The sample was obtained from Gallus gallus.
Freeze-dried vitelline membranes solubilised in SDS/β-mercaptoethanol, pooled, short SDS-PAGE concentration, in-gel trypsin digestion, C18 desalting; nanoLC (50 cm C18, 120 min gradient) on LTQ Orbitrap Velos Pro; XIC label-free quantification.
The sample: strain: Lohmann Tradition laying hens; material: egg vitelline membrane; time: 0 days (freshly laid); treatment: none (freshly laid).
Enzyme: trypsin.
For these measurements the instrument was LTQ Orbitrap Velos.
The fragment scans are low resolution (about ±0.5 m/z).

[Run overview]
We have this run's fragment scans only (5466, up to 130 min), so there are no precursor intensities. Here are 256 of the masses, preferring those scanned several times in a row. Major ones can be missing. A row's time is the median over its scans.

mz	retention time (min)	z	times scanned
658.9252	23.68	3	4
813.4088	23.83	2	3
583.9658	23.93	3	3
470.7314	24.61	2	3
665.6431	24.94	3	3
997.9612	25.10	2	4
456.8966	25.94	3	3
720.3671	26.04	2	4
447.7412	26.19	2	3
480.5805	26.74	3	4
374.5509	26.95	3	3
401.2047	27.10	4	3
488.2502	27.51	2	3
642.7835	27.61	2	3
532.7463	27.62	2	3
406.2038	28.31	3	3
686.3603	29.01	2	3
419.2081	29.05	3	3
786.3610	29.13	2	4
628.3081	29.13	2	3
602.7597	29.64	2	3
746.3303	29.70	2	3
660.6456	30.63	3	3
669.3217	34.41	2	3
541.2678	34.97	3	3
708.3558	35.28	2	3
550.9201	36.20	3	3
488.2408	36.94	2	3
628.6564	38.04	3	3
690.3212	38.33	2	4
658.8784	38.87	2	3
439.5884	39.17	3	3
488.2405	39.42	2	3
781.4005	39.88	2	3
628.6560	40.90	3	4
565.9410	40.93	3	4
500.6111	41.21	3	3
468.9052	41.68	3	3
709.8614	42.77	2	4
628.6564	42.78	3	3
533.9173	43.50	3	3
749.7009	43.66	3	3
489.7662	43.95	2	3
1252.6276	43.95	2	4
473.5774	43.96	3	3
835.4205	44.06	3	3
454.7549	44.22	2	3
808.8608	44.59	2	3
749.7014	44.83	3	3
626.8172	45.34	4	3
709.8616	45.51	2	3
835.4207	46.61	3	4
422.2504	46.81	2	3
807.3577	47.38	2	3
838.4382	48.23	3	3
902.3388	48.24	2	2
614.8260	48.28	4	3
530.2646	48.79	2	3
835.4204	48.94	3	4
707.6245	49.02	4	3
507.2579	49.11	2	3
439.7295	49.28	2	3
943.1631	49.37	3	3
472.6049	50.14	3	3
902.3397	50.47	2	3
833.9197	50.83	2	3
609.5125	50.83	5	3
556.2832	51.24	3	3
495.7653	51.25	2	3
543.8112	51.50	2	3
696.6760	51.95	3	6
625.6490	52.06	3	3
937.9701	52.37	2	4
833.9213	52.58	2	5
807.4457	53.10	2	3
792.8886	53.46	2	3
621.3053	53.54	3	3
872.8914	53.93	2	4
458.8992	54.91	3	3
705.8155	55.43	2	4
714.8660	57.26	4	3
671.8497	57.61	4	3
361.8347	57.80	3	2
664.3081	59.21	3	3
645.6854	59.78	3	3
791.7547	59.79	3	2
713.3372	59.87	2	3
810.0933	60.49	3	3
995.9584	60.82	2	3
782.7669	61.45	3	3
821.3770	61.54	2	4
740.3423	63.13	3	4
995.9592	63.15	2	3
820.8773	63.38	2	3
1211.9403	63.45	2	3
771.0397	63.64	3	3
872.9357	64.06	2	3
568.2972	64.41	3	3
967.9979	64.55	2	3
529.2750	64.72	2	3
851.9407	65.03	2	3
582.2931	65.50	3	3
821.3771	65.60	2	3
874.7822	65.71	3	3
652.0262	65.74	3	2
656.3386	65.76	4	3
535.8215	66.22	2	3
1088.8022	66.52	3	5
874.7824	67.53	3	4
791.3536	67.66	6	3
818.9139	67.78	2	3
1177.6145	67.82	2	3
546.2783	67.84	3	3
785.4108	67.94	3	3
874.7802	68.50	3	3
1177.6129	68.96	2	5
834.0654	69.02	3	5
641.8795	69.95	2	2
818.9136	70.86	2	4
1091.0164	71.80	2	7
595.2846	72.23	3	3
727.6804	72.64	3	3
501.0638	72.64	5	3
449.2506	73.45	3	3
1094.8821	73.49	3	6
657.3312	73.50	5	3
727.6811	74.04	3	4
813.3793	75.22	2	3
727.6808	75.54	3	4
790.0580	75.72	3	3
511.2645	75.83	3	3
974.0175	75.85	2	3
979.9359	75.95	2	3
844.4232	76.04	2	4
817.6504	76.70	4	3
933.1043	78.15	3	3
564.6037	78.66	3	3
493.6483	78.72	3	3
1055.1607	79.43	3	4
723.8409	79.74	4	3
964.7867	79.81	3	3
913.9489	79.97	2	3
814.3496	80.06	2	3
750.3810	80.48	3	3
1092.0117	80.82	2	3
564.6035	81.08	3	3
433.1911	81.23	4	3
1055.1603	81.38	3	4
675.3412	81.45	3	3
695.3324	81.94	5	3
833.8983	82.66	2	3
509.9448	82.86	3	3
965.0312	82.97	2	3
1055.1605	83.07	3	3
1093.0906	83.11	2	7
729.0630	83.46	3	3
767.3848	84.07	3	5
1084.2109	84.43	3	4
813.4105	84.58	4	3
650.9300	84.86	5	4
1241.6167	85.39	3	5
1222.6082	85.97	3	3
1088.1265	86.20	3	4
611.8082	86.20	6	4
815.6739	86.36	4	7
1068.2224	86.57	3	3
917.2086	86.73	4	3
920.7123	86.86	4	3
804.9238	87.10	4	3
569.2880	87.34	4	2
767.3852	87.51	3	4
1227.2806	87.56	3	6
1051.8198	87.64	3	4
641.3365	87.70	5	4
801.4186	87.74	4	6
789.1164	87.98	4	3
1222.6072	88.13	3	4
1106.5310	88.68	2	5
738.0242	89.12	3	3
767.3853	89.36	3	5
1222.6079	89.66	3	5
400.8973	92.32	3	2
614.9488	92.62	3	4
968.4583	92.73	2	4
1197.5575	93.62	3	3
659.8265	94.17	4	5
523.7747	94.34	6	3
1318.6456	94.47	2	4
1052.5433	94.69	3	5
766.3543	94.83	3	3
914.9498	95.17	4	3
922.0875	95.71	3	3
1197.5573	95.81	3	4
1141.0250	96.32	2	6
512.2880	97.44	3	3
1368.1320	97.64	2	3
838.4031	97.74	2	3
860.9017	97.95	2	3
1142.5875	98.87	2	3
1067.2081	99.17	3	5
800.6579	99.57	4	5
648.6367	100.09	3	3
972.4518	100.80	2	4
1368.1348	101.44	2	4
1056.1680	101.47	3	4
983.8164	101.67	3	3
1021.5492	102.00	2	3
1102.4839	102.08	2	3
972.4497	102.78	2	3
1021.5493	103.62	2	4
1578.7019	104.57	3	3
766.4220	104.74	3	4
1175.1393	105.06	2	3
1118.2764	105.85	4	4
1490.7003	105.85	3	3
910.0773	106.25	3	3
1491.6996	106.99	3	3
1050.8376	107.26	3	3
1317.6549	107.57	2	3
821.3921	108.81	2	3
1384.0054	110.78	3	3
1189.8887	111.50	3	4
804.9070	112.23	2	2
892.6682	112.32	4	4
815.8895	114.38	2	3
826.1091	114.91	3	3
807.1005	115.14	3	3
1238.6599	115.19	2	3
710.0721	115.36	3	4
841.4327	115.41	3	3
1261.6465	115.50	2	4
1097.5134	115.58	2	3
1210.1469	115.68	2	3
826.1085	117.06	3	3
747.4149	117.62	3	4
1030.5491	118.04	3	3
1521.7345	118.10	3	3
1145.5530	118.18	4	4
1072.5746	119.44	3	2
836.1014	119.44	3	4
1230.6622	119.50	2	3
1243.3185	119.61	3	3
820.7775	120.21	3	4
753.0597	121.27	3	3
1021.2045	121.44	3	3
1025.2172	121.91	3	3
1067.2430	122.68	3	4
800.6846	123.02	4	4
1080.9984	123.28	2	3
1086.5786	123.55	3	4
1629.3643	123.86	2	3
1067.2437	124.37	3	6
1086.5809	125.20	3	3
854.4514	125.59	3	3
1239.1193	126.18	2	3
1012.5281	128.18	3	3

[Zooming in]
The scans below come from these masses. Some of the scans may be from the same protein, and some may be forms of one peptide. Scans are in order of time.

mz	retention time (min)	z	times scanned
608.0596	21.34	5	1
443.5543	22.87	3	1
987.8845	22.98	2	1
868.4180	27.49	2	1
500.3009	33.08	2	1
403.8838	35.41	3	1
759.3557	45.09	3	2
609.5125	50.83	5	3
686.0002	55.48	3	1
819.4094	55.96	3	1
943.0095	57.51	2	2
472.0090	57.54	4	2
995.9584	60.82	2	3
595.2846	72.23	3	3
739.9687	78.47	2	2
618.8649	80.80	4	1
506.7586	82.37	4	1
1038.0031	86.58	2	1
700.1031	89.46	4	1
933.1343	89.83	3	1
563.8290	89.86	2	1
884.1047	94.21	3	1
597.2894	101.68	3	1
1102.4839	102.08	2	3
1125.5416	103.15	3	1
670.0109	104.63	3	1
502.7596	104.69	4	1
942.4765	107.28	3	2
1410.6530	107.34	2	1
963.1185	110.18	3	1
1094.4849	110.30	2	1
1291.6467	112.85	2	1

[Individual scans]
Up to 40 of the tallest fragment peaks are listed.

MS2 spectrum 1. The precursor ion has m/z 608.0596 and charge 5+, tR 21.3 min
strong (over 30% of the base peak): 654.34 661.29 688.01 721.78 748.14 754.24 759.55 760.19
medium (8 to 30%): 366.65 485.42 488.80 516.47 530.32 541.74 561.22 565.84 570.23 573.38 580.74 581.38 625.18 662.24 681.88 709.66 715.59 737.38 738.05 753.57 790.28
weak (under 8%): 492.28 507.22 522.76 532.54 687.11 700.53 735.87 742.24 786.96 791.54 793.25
Peptide: [-17.0265]-QKTC[+57.0215]C[+57.0215]VDTTSDFHTC[+57.0215]QDKGGHC[+57.0215]VSPK (90%)
From: Gallinacin-11 (GAL11, Q6IV20)
Fragment annotation:
ion	m/z
y9 2+	485.42
b8 2+	488.80
y16 3+	625.18
y17 3+	654.34
b5	661.29
b5 M+1	662.24
y18 3+	688.01
y13 2+	737.38
b6-H2O	742.24
b6	760.19

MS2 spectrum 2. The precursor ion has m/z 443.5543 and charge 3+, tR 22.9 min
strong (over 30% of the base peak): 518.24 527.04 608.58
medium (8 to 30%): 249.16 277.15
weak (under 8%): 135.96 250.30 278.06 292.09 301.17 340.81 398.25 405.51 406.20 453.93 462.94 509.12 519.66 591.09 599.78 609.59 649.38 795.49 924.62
Peptide: IYQEDLEHGPK (99%)
From: Alpha-2-macroglobulin like 1 (A2ML1, A0A8V0ZQ48)
Fragment annotation:
ion	m/z
imm Y	135.96
a2	249.16
b2	277.15
y6 2+	340.81
y7 2+	398.25
y8-H2O 2+	453.93
y8 2+	462.94
y9-H2O 2+ or y9-NH3 2+	518.24
y9 2+	527.04
y10 2+	608.58
b5	649.38
y7	795.49
y8	924.62

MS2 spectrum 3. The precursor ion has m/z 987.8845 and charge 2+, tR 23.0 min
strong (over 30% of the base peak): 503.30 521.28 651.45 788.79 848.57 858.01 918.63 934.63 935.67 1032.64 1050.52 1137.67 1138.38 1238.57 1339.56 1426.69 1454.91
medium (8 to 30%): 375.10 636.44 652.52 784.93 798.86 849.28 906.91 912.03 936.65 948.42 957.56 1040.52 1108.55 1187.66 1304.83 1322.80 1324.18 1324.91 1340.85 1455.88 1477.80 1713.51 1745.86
Peptide: TC[+57.0215]C[+57.0215]VDTTSDFHTC[+57.0215]QDK (99%)
From: Gallinacin-11 (GAL11, Q6IV20)
Fragment annotation:
ion	m/z
b4-H2O	503.30
b4	521.28
b5	636.44
y5	651.45
y5 M+1	652.52
y6	788.79
b9	1040.52
y8	1050.52
y9	1137.67
b10	1187.66
y10	1238.57
y11-NH3	1322.80
y11	1339.56
y12	1454.91
y12 M+1	1455.88
b14 or y14	1713.51

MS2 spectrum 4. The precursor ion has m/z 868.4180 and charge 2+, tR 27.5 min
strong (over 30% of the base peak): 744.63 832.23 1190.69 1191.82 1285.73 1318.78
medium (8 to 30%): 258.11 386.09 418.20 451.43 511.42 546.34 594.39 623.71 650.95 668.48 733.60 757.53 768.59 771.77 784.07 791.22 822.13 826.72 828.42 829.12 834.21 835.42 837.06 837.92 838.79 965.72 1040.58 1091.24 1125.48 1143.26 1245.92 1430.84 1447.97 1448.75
Peptide: C[+57.0215]KEQPELEVQYQGK (90%)
From: Follistatin (FST, Q90844)
Fragment annotation:
ion	m/z
b3	418.20
b4	546.34
y11-H2O 2+	650.95
y10	1190.69
y10 M+1	1191.82
y11	1318.78
y12-NH3	1430.84

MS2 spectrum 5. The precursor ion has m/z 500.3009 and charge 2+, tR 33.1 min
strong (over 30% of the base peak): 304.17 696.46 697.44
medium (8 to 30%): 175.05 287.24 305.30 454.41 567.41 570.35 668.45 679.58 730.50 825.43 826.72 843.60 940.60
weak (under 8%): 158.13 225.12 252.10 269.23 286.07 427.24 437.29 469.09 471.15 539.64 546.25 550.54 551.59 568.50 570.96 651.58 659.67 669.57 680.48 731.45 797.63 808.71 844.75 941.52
Peptide: RLALLEER (99%)
From: Olfactomedin-like protein 3 (OLFML3, Q25C36)
Fragment annotation:
ion	m/z
y1-NH3	158.13
y1	175.05
b2-H2O	252.10
y2-H2O	286.07
y2-NH3	287.24
y2	304.17
b4-NH3	437.29
b4	454.41
y4	546.25
b5-NH3	550.54
b5-NH3 M+1	551.59
b5	567.41
b5 M+1	568.50
a6	668.45
b6-NH3	679.58
b6-NH3 M+1	680.48
b6	696.46
b6 M+1	697.44
y6	730.50
y6 M+1	731.45
b7	825.43
y7	843.60
y7 M+1	844.75

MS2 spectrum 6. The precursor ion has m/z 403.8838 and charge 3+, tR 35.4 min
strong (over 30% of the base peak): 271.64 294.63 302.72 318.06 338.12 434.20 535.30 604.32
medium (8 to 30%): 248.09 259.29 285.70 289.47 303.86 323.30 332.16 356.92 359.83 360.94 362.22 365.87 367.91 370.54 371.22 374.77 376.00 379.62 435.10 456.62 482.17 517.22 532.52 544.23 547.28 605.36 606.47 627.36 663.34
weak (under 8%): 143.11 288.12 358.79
Peptide: RFGSSAGLWTK (99%)
From: Olfactomedin-like protein 3 (OLFML3, Q25C36)
Fragment annotation:
ion	m/z
y2	248.09
b5-H2O 2+	259.29
b6-H2O 2+	294.63
y5 2+	302.72
b7-H2O 2+	323.30
b7 2+	332.16
y6 2+	338.12
y3	434.20
y3 M+1	435.10
b9 2+	482.17
b5-H2O	517.22
b10 2+	532.52
b5	535.30
y4	547.28
y5	604.32
y5 M+1	605.36
b7	663.34

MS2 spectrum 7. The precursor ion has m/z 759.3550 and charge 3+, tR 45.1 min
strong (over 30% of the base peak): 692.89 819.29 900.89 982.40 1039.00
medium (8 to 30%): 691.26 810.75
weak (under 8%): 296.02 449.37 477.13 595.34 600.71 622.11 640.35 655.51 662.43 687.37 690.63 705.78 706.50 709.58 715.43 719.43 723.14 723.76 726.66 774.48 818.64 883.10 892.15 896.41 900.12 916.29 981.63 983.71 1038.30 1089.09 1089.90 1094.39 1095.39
Peptide: VTLYYQQGC[+57.0215]TSALNC[+57.0215]GRER (90%)
From: HEP21 secreted LY6/PLAUR domain containing, MHCB region (HEP21, E6N1V2)
Fragment annotation:
ion	m/z
b5	640.35
y11 2+	662.43
y12 2+	691.26
y17 3+	692.89
y14-NH3 2+	810.75
y14 2+	819.29
b7	896.41
y15 2+	900.89
y16 2+	982.40
y18 2+	1089.09

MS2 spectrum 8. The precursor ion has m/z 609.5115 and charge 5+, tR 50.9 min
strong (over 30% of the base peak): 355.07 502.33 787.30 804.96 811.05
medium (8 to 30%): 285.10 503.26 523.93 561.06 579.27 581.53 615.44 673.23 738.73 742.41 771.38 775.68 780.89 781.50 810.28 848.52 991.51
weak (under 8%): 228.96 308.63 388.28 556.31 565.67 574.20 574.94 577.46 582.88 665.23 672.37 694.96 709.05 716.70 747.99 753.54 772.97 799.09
Peptide: none found

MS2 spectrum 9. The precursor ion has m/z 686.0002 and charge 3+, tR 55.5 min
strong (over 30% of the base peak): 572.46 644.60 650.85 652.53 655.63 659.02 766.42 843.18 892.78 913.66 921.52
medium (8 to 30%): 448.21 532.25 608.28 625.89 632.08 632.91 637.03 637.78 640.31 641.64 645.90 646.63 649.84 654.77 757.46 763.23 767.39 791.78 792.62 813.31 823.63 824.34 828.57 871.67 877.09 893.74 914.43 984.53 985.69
Peptide: SK[+57.0215]VC[+57.0215]PKPFAAFGTC[+57.0215]SWR (40%); [+57.0215]-SKVC[+57.0215]PKPFAAFGTC[+57.0215]SWR (35%); something else (25%)
From: Gallinacin-11 (GAL11, Q6IV20), if the peptide is right
Fragment annotation for the leading candidate:
ion	m/z
y3	448.21
b4	532.25
b10 2+	572.46
y4	608.28
b11-H2O 2+	637.03
b11 2+	645.90
b6	757.46
y13 2+	763.23
y6	766.42
y6 M+1	767.39
y14 2+	843.18
y15 2+	892.78
y7	913.66
y8	984.53
y8 M+1	985.69

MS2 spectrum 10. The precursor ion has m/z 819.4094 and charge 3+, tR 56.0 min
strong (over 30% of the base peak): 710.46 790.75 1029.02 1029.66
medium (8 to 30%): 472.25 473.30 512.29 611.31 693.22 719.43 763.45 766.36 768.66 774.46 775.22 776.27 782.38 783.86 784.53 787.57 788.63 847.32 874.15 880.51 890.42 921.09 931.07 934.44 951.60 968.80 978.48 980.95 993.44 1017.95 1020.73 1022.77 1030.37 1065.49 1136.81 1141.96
Peptide: SPGSAPVTVIYNNNN[+0.9840]RPSDIPSR (25%); SPGSAPVTVIYNN[+0.9840]NNRPSDIPSR (20%); SPGSAPVTVIYNNN[+0.9840]NRPSDIPSR (20%); SPGSAPVTVIYN[+0.9840]NNNRPSDIPSR (15%); something else (20%)
From: Ig-like domain-containing protein (A0A8V0ZZH6)
Fragment annotation for the leading candidate:
ion	m/z
y4	472.25
y12 2+	693.22
y19 3+	710.46
y13 2+	774.46
y22 3+	790.75
y15 2+	880.51
y16 2+	931.07
y17 2+	980.95
b19 2+	993.44
y18 2+	1029.02
y21 2+	1136.81
b22 2+	1141.96

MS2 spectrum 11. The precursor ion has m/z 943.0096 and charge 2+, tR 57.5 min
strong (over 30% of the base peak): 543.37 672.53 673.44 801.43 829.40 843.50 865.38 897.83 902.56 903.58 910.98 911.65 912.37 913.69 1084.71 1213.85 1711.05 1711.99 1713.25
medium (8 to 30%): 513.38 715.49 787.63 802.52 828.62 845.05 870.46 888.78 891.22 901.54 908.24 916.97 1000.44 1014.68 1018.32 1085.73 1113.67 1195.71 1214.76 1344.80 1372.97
Peptide: IRC[+57.0215]LEEQLGLC[+57.0215]PLKR (99%)
From: Gallinacin-11 (GAL11, Q6IV20)
Fragment annotation:
ion	m/z
y4	513.38
b4	543.37
b5	672.53
b6	801.43
b6 M+1	802.52
y7	843.50
a7	901.54
a8	1014.68
y9	1084.71
y9 M+1	1085.73
b10-NH3 or y10-H2O	1195.71
y10	1213.85
y10 M+1	1214.76
a11	1344.80
b11	1372.97
b14	1711.05
b14 M+1	1711.99

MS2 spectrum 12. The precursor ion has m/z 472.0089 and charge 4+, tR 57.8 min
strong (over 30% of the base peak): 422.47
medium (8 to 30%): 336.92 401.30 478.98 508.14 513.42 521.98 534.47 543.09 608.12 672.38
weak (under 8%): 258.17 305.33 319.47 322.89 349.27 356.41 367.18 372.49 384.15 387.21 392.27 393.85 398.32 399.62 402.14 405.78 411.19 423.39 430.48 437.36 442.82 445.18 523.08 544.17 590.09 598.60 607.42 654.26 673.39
Peptide: IRC[+57.0215]LEEQLGLC[+57.0215]PLKR (99%)
From: Gallinacin-11 (GAL11, Q6IV20)
Fragment annotation:
ion	m/z
b5 2+	336.92
y3-H2O	398.32
b6 2+	401.30
y7 2+	422.47
y8 2+	478.98
y4	513.42
b8 2+	521.98
y9 2+	543.09
b5	672.38

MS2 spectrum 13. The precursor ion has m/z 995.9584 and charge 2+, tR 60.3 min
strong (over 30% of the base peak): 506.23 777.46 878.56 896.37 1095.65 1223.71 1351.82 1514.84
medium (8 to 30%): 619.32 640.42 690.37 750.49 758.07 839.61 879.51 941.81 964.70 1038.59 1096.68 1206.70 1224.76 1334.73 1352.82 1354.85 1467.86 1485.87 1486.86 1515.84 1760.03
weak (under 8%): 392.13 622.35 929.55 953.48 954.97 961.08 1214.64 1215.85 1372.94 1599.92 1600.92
Against scan 7, this peptide measures about 285.14 Da lighter. Shared peaks include scan 7's b5. Moved by the same mass, divided by the ion's charge: that scan's y15 2+ to 758.07 (y13 2+ here), y16 2+ to 839.61 (y14 2+ here).
Peptide: VTLYYQQGC[+57.0215]TSALNC[+57.0215]GR (99%)
From: HEP21 secreted LY6/PLAUR domain containing, MHCB region (HEP21, E6N1V2)
Fragment annotation:
ion	m/z
y3	392.13
y4	506.23
y5	619.32
b5-H2O	622.35
b5	640.42
y6	690.37
b6-H2O	750.49
y13 2+	758.07
y7	777.46
y14 2+	839.61
y8	878.56
y15 2+ or b7	896.37
b8	953.48
y9	1038.59
y10	1095.65
y11-NH3	1206.70
b10	1214.64
y11	1223.71
y11 M+1	1224.76
y12-NH3	1334.73
y12	1351.82
y12 M+1	1352.82
b12-H2O	1354.85
b12	1372.94
b13-H2O	1467.86
b13	1485.87
b13 M+1	1486.86
y13	1514.84
y13 M+1	1515.84
b14	1599.92
b14 M+1	1600.92
b15	1760.03

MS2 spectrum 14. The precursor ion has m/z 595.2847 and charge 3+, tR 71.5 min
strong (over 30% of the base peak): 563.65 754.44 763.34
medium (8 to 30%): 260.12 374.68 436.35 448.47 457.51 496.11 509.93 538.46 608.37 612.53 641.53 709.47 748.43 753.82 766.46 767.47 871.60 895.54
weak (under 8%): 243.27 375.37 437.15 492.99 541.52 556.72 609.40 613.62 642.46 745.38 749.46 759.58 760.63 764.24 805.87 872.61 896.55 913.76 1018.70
Peptide: VC[+57.0215]PKPFAAFGTC[+57.0215]SWR (99%)
From: Gallinacin-11 (GAL11, Q6IV20)
Fragment annotation:
ion	m/z
b2	260.12
b8 2+	436.35
y3 or y7-H2O 2+	448.47
y7 2+	457.51
y8 2+	492.99
b9 2+	509.93
b10 2+	538.46
y4	608.37
y4 M+1	609.40
y11-H2O 2+	641.53
y5	709.47
y6-H2O	748.43
y13 2+	763.34
y6	766.46
y6 M+1	767.47
b8	871.60
b8 M+1	872.61
y7-H2O	895.54
b9	1018.70

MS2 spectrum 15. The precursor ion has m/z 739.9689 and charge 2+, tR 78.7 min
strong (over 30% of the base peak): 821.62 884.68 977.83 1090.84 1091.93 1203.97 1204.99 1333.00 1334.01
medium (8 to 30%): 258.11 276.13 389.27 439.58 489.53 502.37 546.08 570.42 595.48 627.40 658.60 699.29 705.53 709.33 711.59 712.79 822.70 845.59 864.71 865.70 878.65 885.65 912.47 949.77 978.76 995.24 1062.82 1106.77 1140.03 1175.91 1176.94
Peptide: LLLVRPEGVLIEK (99%)
From: Alpha-2-macroglobulin like 1 (A2ML1, A0A8V0ZQ48)
Fragment annotation:
ion	m/z
y2	276.13
y3	389.27
b4	439.58
b9 2+	489.53
y4	502.37
b10 2+	546.08
y10 2+	570.42
b5	595.48
y6	658.60
b7	821.62
b7 M+1	822.70
b8	878.65
y8	884.68
y8 M+1	885.65
a9	949.77
b9	977.83
b9 M+1	978.76
a10	1062.82
b10	1090.84
b10 M+1	1091.93
y10	1140.03
a11	1175.91
b11	1203.97
b11 M+1	1204.99
b12	1333.00
b12 M+1	1334.01

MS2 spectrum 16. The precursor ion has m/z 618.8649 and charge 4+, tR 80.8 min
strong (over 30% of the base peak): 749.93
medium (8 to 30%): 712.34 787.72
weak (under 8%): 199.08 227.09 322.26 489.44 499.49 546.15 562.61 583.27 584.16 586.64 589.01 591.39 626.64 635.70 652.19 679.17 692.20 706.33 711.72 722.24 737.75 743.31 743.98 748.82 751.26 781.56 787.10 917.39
Peptide: LLLVRPEGVLIEKAHSSILC[+57.0215]PK (90%)
From: Alpha-2-macroglobulin like 1 (A2ML1, A0A8V0ZQ48)
Fragment annotation:
ion	m/z
a2	199.08
y13 2+	748.82

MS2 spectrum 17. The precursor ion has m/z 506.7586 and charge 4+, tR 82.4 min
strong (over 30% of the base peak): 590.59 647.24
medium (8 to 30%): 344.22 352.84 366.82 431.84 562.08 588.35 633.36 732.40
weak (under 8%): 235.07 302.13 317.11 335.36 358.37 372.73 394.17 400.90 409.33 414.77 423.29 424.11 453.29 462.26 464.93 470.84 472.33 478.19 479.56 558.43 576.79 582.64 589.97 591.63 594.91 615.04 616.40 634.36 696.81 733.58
Peptide: DFKNQVLGM[+15.9949]LETAEKER (99%)
From: Olfactomedin-like protein 3 (OLFML3, Q25C36)
Fragment annotation:
ion	m/z
b6 2+	366.82
y11 3+ or y7 2+	431.84
y9 2+	562.08
y15 3+	588.35
y10 2+	590.59
b5	633.36
b5 M+1	634.36
y11 2+	647.24
b6 or b13 2+	732.40

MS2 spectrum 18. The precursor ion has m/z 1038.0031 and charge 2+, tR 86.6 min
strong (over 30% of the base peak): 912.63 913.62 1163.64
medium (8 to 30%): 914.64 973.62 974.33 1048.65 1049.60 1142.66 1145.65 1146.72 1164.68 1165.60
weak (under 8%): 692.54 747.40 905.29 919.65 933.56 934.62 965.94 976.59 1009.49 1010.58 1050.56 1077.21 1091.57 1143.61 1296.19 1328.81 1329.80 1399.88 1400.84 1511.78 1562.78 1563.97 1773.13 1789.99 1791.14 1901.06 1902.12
Peptide: ERQVYAWDDGYQIIYR (99%)
From: Olfactomedin-like protein 3 (OLFML3, Q25C36)
Fragment annotation:
ion	m/z
y5	692.54
b6	747.40
y7	912.63
y7 M+1	913.62
b7	933.56
y15 2+	973.62
y8-NH3	1010.58
b8	1048.65
b8 M+1	1049.60
y9	1142.66
y9 M+1	1143.61
b9-H2O	1145.65
b9-H2O M+1	1146.72
b9	1163.64
b9 M+1	1164.68
y10	1328.81
y10 M+1	1329.80
y11	1399.88
y11 M+1	1400.84
b12	1511.78
y12	1562.78
y12 M+1	1563.97
y14	1789.99
y14 M+1	1791.14
b15	1901.06
b15 M+1	1902.12

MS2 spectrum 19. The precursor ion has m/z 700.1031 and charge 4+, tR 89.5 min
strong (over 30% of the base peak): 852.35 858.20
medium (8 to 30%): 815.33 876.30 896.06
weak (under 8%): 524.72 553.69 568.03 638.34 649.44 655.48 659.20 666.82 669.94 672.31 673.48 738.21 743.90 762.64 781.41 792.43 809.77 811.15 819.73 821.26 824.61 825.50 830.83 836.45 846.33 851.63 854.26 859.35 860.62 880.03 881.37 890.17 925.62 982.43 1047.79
Peptide: IIETLQHIVLNNQQDFHDDVSYR (90%)
From: a variant or close relative of Vitellogenin-2 (VTG2, P02845)
Fragment annotation:
ion	m/z
y21 3+	858.20
y14 2+	876.30
y15 2+	925.62

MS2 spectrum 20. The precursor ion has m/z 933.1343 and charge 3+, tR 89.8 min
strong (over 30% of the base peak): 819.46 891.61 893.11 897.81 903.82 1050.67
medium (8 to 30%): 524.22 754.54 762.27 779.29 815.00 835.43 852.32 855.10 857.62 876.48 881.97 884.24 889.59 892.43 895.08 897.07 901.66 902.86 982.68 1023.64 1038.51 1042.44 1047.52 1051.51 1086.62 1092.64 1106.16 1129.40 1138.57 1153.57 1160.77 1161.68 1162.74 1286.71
Peptide: IIETLQHIVLNNQQDFHDDVSYR (90%)
From: a variant or close relative of Vitellogenin-2 (VTG2, P02845)
Fragment annotation:
ion	m/z
y4	524.22
y6	754.54
y12 2+	762.27
y13 2+	819.46
b7	835.43
y7	891.61
y7 M+1	892.43
y8	1038.51
b9	1047.52
y17 2+	1050.67
y9	1153.57
b10	1160.77
b10 M+1	1161.68

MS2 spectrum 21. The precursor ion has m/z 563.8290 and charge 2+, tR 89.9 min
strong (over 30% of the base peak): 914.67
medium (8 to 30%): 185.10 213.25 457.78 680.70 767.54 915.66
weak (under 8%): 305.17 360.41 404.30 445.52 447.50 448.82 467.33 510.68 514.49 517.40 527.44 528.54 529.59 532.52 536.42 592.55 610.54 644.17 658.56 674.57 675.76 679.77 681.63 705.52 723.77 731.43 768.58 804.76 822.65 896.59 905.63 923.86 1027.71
Peptide: VIFSYLVTGK (99%)
From: Alpha-2-macroglobulin like 1 (A2ML1, A0A8V0ZQ48)
Fragment annotation:
ion	m/z
a2	185.10
b2	213.25
y3	305.17
b3	360.41
y4	404.30
b4	447.50
y8 2+	457.78
y9 2+	514.49
y5	517.40
b5-H2O	592.55
b5	610.54
y6	680.70
y6 M+1	681.63
b6	723.77
y7	767.54
y7 M+1	768.58
b7	822.65
y8-H2O	896.59
y8	914.67
y8 M+1	915.66
b8	923.86
y9	1027.71

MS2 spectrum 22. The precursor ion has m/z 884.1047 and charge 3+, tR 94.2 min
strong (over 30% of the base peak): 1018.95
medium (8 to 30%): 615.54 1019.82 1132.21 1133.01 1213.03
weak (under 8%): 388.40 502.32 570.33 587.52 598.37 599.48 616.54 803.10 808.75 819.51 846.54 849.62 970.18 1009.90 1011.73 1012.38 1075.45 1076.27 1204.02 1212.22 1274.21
Peptide: unidentified

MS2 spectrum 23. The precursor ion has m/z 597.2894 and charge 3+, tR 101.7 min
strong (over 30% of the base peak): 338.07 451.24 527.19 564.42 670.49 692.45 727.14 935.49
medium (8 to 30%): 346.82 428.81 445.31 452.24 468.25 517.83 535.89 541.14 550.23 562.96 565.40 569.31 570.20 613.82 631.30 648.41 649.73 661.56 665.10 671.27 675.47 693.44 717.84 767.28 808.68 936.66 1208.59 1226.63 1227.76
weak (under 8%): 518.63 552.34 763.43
Compared with scan 18, this peptide measures about 285.15 Da lighter. Recurring here: that scan's y5. Moved by the same mass: that scan's b7 to 648.41 (b5 here), b8 to 763.43 (b6 here), b12 to 1226.63 (b10 here).
Peptide: QVYAWDDGYQIIYR (99%)
From: Olfactomedin-like protein 3 (OLFML3, Q25C36)
Fragment annotation:
ion	m/z
y2	338.07
y5 2+	346.82
b4-NH3	445.31
y3	451.24
y3 M+1	452.24
b8 2+	468.25
b9 2+	550.23
y9-H2O 2+	562.96
y4	564.42
y4 M+1	565.40
b10 2+	613.82
b5-NH3	631.30
b5	648.41
b11-H2O 2+	661.56
y10 2+	665.10
b11 2+	670.49
y5-NH3	675.47
y5	692.45
y5 M+1	693.44
b12 2+	727.14
b6	763.43
b13 2+	808.68
b8	935.49
b8 M+1	936.66
b10-H2O	1208.59
b10	1226.63
b10 M+1	1227.76

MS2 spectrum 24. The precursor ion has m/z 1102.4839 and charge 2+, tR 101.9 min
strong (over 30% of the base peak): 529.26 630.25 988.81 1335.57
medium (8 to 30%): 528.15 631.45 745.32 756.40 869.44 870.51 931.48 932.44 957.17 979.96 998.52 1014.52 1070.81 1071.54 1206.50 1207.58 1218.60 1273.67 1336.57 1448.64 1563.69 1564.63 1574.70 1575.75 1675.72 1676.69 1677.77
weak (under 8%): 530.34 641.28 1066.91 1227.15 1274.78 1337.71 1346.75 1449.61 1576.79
Peptide: LDPDSLDIEQM[+15.9949]WDTPC[+57.0215]PR (99%)
From: Olfactomedin-like protein 3 (OLFML3, Q25C36)
Fragment annotation:
ion	m/z
b5	528.15
y4	529.26
y4 M+1	530.34
y5	630.25
y5 M+1	631.45
b6	641.28
y6	745.32
b7	756.40
b8	869.44
b8 M+1	870.51
y7	931.48
y7 M+1	932.44
y16 2+	988.81
b9	998.52
y9	1206.50
y9 M+1	1207.58
b11	1273.67
b11 M+1	1274.78
y10	1335.57
y10 M+1	1336.57
y11	1448.64
y11 M+1	1449.61
y12	1563.69
y12 M+1	1564.63
b13	1574.70
b13 M+1	1575.75
b14	1675.72

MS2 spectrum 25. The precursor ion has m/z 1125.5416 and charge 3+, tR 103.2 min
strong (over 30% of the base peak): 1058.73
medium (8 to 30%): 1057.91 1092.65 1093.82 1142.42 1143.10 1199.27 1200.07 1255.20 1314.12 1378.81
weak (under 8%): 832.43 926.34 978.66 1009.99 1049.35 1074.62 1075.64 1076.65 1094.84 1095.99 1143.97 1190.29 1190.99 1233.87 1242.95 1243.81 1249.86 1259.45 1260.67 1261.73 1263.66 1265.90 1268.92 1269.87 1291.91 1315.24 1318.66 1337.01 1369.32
Peptide: EVDYLETQNPAPPC[+57.0215]VEVDEVLMEKQAATAK (60%); something else (40%)
From: Olfactomedin-like protein 3 (OLFML3, Q25C36), if the peptide is right
Fragment annotation:
ion	m/z
b8	978.66
y19 2+	1057.91
b9-H2O	1074.62
b9	1092.65
y20 2+ or b19 2+	1093.82
y21 2+	1142.42
b20 2+	1143.10
y22 2+	1199.27
b11	1260.67
b11 M+1	1261.73
y24 2+	1314.12

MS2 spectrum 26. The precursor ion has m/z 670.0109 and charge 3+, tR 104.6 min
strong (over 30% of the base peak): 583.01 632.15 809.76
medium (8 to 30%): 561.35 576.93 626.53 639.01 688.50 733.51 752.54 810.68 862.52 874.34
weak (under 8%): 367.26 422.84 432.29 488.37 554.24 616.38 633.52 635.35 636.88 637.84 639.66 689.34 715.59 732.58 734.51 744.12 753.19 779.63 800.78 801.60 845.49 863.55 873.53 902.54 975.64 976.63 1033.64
Peptide: DFKNQVLGMLETAEKER (99%)
From: Olfactomedin-like protein 3 (OLFML3, Q25C36)
Fragment annotation:
ion	m/z
y3	432.29
y4	561.35
b5-NH3	616.38
y16 3+	632.15
y11 2+	639.01
y12 2+	688.50
b6	732.58
y6	733.51
y6 M+1	734.51
y13 2+	752.54
y14 2+	809.76
y7	862.52
y7 M+1	863.55
y15 2+	873.53
b8	902.54
y8	975.64
y8 M+1	976.63
b9	1033.64

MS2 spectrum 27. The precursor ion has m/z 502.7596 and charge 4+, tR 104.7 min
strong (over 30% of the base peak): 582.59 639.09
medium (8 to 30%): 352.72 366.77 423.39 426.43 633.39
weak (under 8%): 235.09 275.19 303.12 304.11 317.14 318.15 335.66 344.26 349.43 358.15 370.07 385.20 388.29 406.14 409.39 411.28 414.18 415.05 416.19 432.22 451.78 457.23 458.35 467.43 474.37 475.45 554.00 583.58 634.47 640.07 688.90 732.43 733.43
Compared with scan 17, this peptide measures about 16.00 Da lighter. The peaks in common include scan 17's b5 and b6 2+. Moved by the same mass, divided by the ion's charge: scan 17's y9 2+ to 554.00, y10 2+ to 582.59, y11 2+ to 639.09.
Peptide: DFKNQVLGMLETAEKER (99%)
From: Olfactomedin-like protein 3 (OLFML3, Q25C36)
Fragment annotation:
ion	m/z
a2	235.09
b6 2+	366.77
b7 2+	423.39
y11 3+	426.43
y9 2+	554.00
y10 2+	582.59
b5	633.39
b5 M+1	634.47
y11 2+	639.09
b6	732.43

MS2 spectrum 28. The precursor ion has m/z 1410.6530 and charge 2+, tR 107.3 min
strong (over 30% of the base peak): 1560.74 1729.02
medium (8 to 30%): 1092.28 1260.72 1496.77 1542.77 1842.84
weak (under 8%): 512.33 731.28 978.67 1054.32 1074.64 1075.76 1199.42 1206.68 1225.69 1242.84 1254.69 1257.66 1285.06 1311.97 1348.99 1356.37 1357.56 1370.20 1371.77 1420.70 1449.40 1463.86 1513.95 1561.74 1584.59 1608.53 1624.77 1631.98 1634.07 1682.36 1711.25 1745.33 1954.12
Peptide: EVDYLETQNPAPPC[+57.0215]VEVDEVLM[+15.9949]EK (90%)
From: Olfactomedin-like protein 3 (OLFML3, Q25C36)
Fragment annotation:
ion	m/z
b6-H2O	731.28
b9-H2O	1074.64
y19-H2O 2+ or b9	1092.28
y10	1206.68
b11-H2O	1242.84
b11	1260.72
b12	1357.56
y12	1463.86
y13-H2O	1542.77
y13	1560.74
y13 M+1	1561.74
y14	1631.98
y15	1729.02
y16 or b16	1842.84
y17-NH3	1954.12

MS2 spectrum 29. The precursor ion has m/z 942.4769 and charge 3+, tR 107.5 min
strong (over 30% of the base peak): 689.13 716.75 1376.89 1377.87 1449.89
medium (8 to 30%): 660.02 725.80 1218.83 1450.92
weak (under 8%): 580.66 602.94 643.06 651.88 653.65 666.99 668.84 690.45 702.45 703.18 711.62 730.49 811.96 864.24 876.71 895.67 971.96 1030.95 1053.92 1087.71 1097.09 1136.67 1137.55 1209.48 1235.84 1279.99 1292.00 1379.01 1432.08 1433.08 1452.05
Peptide: SRVQC[+57.0215]VFDVSGTLPPEEASLVYFPK (90%)
From: Olfactomedin-like protein 3 (OLFML3, Q25C36)
Fragment annotation:
ion	m/z
y5	653.65
b12-H2O 2+	660.02
y12 2+	689.13
b13-H2O 2+	716.75
b13 2+	725.80
b6	730.49
b21 2+	1136.67
b11	1235.84
y11	1279.99
y12	1376.89
y12 M+1	1377.87
b13	1449.89
b13 M+1	1450.92

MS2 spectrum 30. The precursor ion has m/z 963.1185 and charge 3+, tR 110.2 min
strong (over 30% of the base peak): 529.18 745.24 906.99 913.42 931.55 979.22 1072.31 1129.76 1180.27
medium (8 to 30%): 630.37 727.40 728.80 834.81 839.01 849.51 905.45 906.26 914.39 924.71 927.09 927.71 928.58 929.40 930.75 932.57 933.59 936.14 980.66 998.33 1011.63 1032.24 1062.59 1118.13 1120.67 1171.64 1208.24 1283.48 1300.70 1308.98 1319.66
Against scan 24, this peptide measures about 683.38 Da heavier. Shared peaks include that scan's y4, y5, y6 and y7.
Peptide: NIC[+57.0215]LAKLDPDSLDIEQMWDTPC[+57.0215]PR (90%)
From: Olfactomedin-like protein 3 (OLFML3, Q25C36)
Fragment annotation:
ion	m/z
y4	529.18
y5	630.37
y6-H2O	727.40
b13 2+	728.80
y6	745.24
b15 2+	849.51
b16 2+	913.42
b8	928.58
y7	931.55
y7 M+1	932.57
b17 2+	979.22
y16 2+	980.66
y8	1062.59
b18 2+	1072.31
b19-H2O 2+	1120.67
b19 2+	1129.76
b20 2+	1180.27
b22 2+	1308.98
y10	1319.66

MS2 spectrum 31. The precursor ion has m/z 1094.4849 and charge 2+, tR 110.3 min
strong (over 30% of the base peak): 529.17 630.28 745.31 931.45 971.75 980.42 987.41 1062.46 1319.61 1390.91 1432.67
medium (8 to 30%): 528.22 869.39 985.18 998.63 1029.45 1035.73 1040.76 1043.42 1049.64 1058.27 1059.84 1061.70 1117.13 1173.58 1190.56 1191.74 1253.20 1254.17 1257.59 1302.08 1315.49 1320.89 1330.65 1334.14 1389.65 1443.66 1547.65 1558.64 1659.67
Compared with scan 24, this peptide measures about 16.00 Da lighter. Recurring here: scan 24's b5, b8, b9, y4, y5, y6 and y7. Moved by the same mass: that scan's b11 to 1257.59, b13 to 1558.64, b14 to 1659.67, y9 to 1190.56, y10 to 1319.61.
Peptide: LDPDSLDIEQMWDTPC[+57.0215]PR (99%)
From: Olfactomedin-like protein 3 (OLFML3, Q25C36)
Fragment annotation:
ion	m/z
b5	528.22
y4	529.17
y5	630.28
y6	745.31
b8	869.39
y7	931.45
y16 2+ or b9-H2O	980.42
b9	998.63
y8	1062.46
y9-NH3	1173.58
y9	1190.56
y9 M+1	1191.74
b11	1257.59
y10	1319.61
y11	1432.67
b12	1443.66
y12	1547.65
b13	1558.64
b14	1659.67

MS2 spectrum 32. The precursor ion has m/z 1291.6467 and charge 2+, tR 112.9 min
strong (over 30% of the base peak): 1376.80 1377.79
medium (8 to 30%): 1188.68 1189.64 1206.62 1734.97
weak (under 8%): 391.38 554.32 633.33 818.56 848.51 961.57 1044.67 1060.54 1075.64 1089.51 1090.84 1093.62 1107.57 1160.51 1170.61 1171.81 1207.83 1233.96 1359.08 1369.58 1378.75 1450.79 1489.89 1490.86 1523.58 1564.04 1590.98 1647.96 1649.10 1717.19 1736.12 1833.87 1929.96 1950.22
Peptide: VQC[+57.0215]VFDVSGTLPPEEASLVYFPK (90%)
From: Olfactomedin-like protein 3 (OLFML3, Q25C36)
Fragment annotation:
ion	m/z
y3	391.38
y4	554.32
b7	848.51
b10-H2O	1075.64
b10	1093.62
b11-H2O	1188.68
b11	1206.62
y12	1376.80
y12 M+1	1377.79
y13	1489.89
y13 M+1	1490.86
y15	1647.96
y15 M+1	1649.10
y16	1734.97
y16 M+1	1736.12
b18	1929.96

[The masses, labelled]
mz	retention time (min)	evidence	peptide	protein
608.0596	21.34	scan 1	[-17.0265]-QKTC[+57.0215]C[+57.0215]VDTTSDFHTC[+57.0215]QDKGGHC[+57.0215]VSPK	GAL11
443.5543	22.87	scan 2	IYQEDLEHGPK	A2ML1
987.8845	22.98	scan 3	TC[+57.0215]C[+57.0215]VDTTSDFHTC[+57.0215]QDK	GAL11
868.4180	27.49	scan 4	C[+57.0215]KEQPELEVQYQGK	FST
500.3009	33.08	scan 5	RLALLEER	OLFML3
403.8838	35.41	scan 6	RFGSSAGLWTK	OLFML3
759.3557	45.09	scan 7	VTLYYQQGC[+57.0215]TSALNC[+57.0215]GRER	HEP21
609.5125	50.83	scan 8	no label	-
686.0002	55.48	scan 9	SK[+57.0215]VC[+57.0215]PKPFAAFGTC[+57.0215]SWR (only a guess)	GAL11, if the peptide is right
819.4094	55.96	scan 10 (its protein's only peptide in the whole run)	SPGSAPVTVIYNNNN[+0.9840]RPSDIPSR (site uncertain)	Ig-like domain-containing protein (A0A8V0ZZH6) (rests on one peptide)
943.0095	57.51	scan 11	IRC[+57.0215]LEEQLGLC[+57.0215]PLKR	GAL11
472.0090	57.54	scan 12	IRC[+57.0215]LEEQLGLC[+57.0215]PLKR	GAL11
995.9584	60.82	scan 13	VTLYYQQGC[+57.0215]TSALNC[+57.0215]GR	HEP21
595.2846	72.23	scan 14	VC[+57.0215]PKPFAAFGTC[+57.0215]SWR	GAL11
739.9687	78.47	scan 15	LLLVRPEGVLIEK	A2ML1
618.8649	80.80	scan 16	LLLVRPEGVLIEKAHSSILC[+57.0215]PK	A2ML1
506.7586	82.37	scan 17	DFKNQVLGM[+15.9949]LETAEKER	OLFML3
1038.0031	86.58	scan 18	ERQVYAWDDGYQIIYR	OLFML3
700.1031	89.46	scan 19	IIETLQHIVLNNQQDFHDDVSYR	a variant or close relative of VTG2
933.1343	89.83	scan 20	IIETLQHIVLNNQQDFHDDVSYR	a variant or close relative of VTG2
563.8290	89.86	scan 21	VIFSYLVTGK	A2ML1
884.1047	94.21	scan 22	no label	-
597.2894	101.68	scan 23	QVYAWDDGYQIIYR	OLFML3
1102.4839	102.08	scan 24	LDPDSLDIEQM[+15.9949]WDTPC[+57.0215]PR	OLFML3
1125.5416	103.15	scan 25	EVDYLETQNPAPPC[+57.0215]VEVDEVLMEKQAATAK (uncertain)	OLFML3, if the peptide is right
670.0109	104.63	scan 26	DFKNQVLGMLETAEKER	OLFML3
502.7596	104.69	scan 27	DFKNQVLGMLETAEKER	OLFML3
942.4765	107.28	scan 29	SRVQC[+57.0215]VFDVSGTLPPEEASLVYFPK	OLFML3
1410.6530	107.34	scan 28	EVDYLETQNPAPPC[+57.0215]VEVDEVLM[+15.9949]EK	OLFML3
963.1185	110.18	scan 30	NIC[+57.0215]LAKLDPDSLDIEQMWDTPC[+57.0215]PR	OLFML3
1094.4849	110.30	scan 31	LDPDSLDIEQMWDTPC[+57.0215]PR	OLFML3
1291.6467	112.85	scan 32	VQC[+57.0215]VFDVSGTLPPEEASLVYFPK	OLFML3

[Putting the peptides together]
- Scans 1, 3, 11, 12 and 14: 4 peptides of Gallinacin-11 (GAL11, Q6IV20). These scans cover residues 42-97 of its 104 residues. Scan 9 may belong here too.
- Scans 2, 15, 16 and 21: 4 peptides of Alpha-2-macroglobulin like 1 (A2ML1, A0A8V0ZQ48). These scans cover residues 53-63, 65-74 and 474-495 of its 1028 residues.
- Scans 5, 6, 17, 18, 23, 24, 26, 27, 28, 29, 30, 31 and 32: 10 peptides of Olfactomedin-like protein 3 (OLFML3, Q25C36). These scans cover residues 31-38, 55-71, 91-114, 148-158, 282-305, 330-354 and 368-383 of its 392 residues. Scan 25 may belong here too.
- Scans 7 and 13: 2 peptides of HEP21 secreted LY6/PLAUR domain containing, MHCB region (HEP21, E6N1V2). These scans cover residues 59-77 of its 107 residues.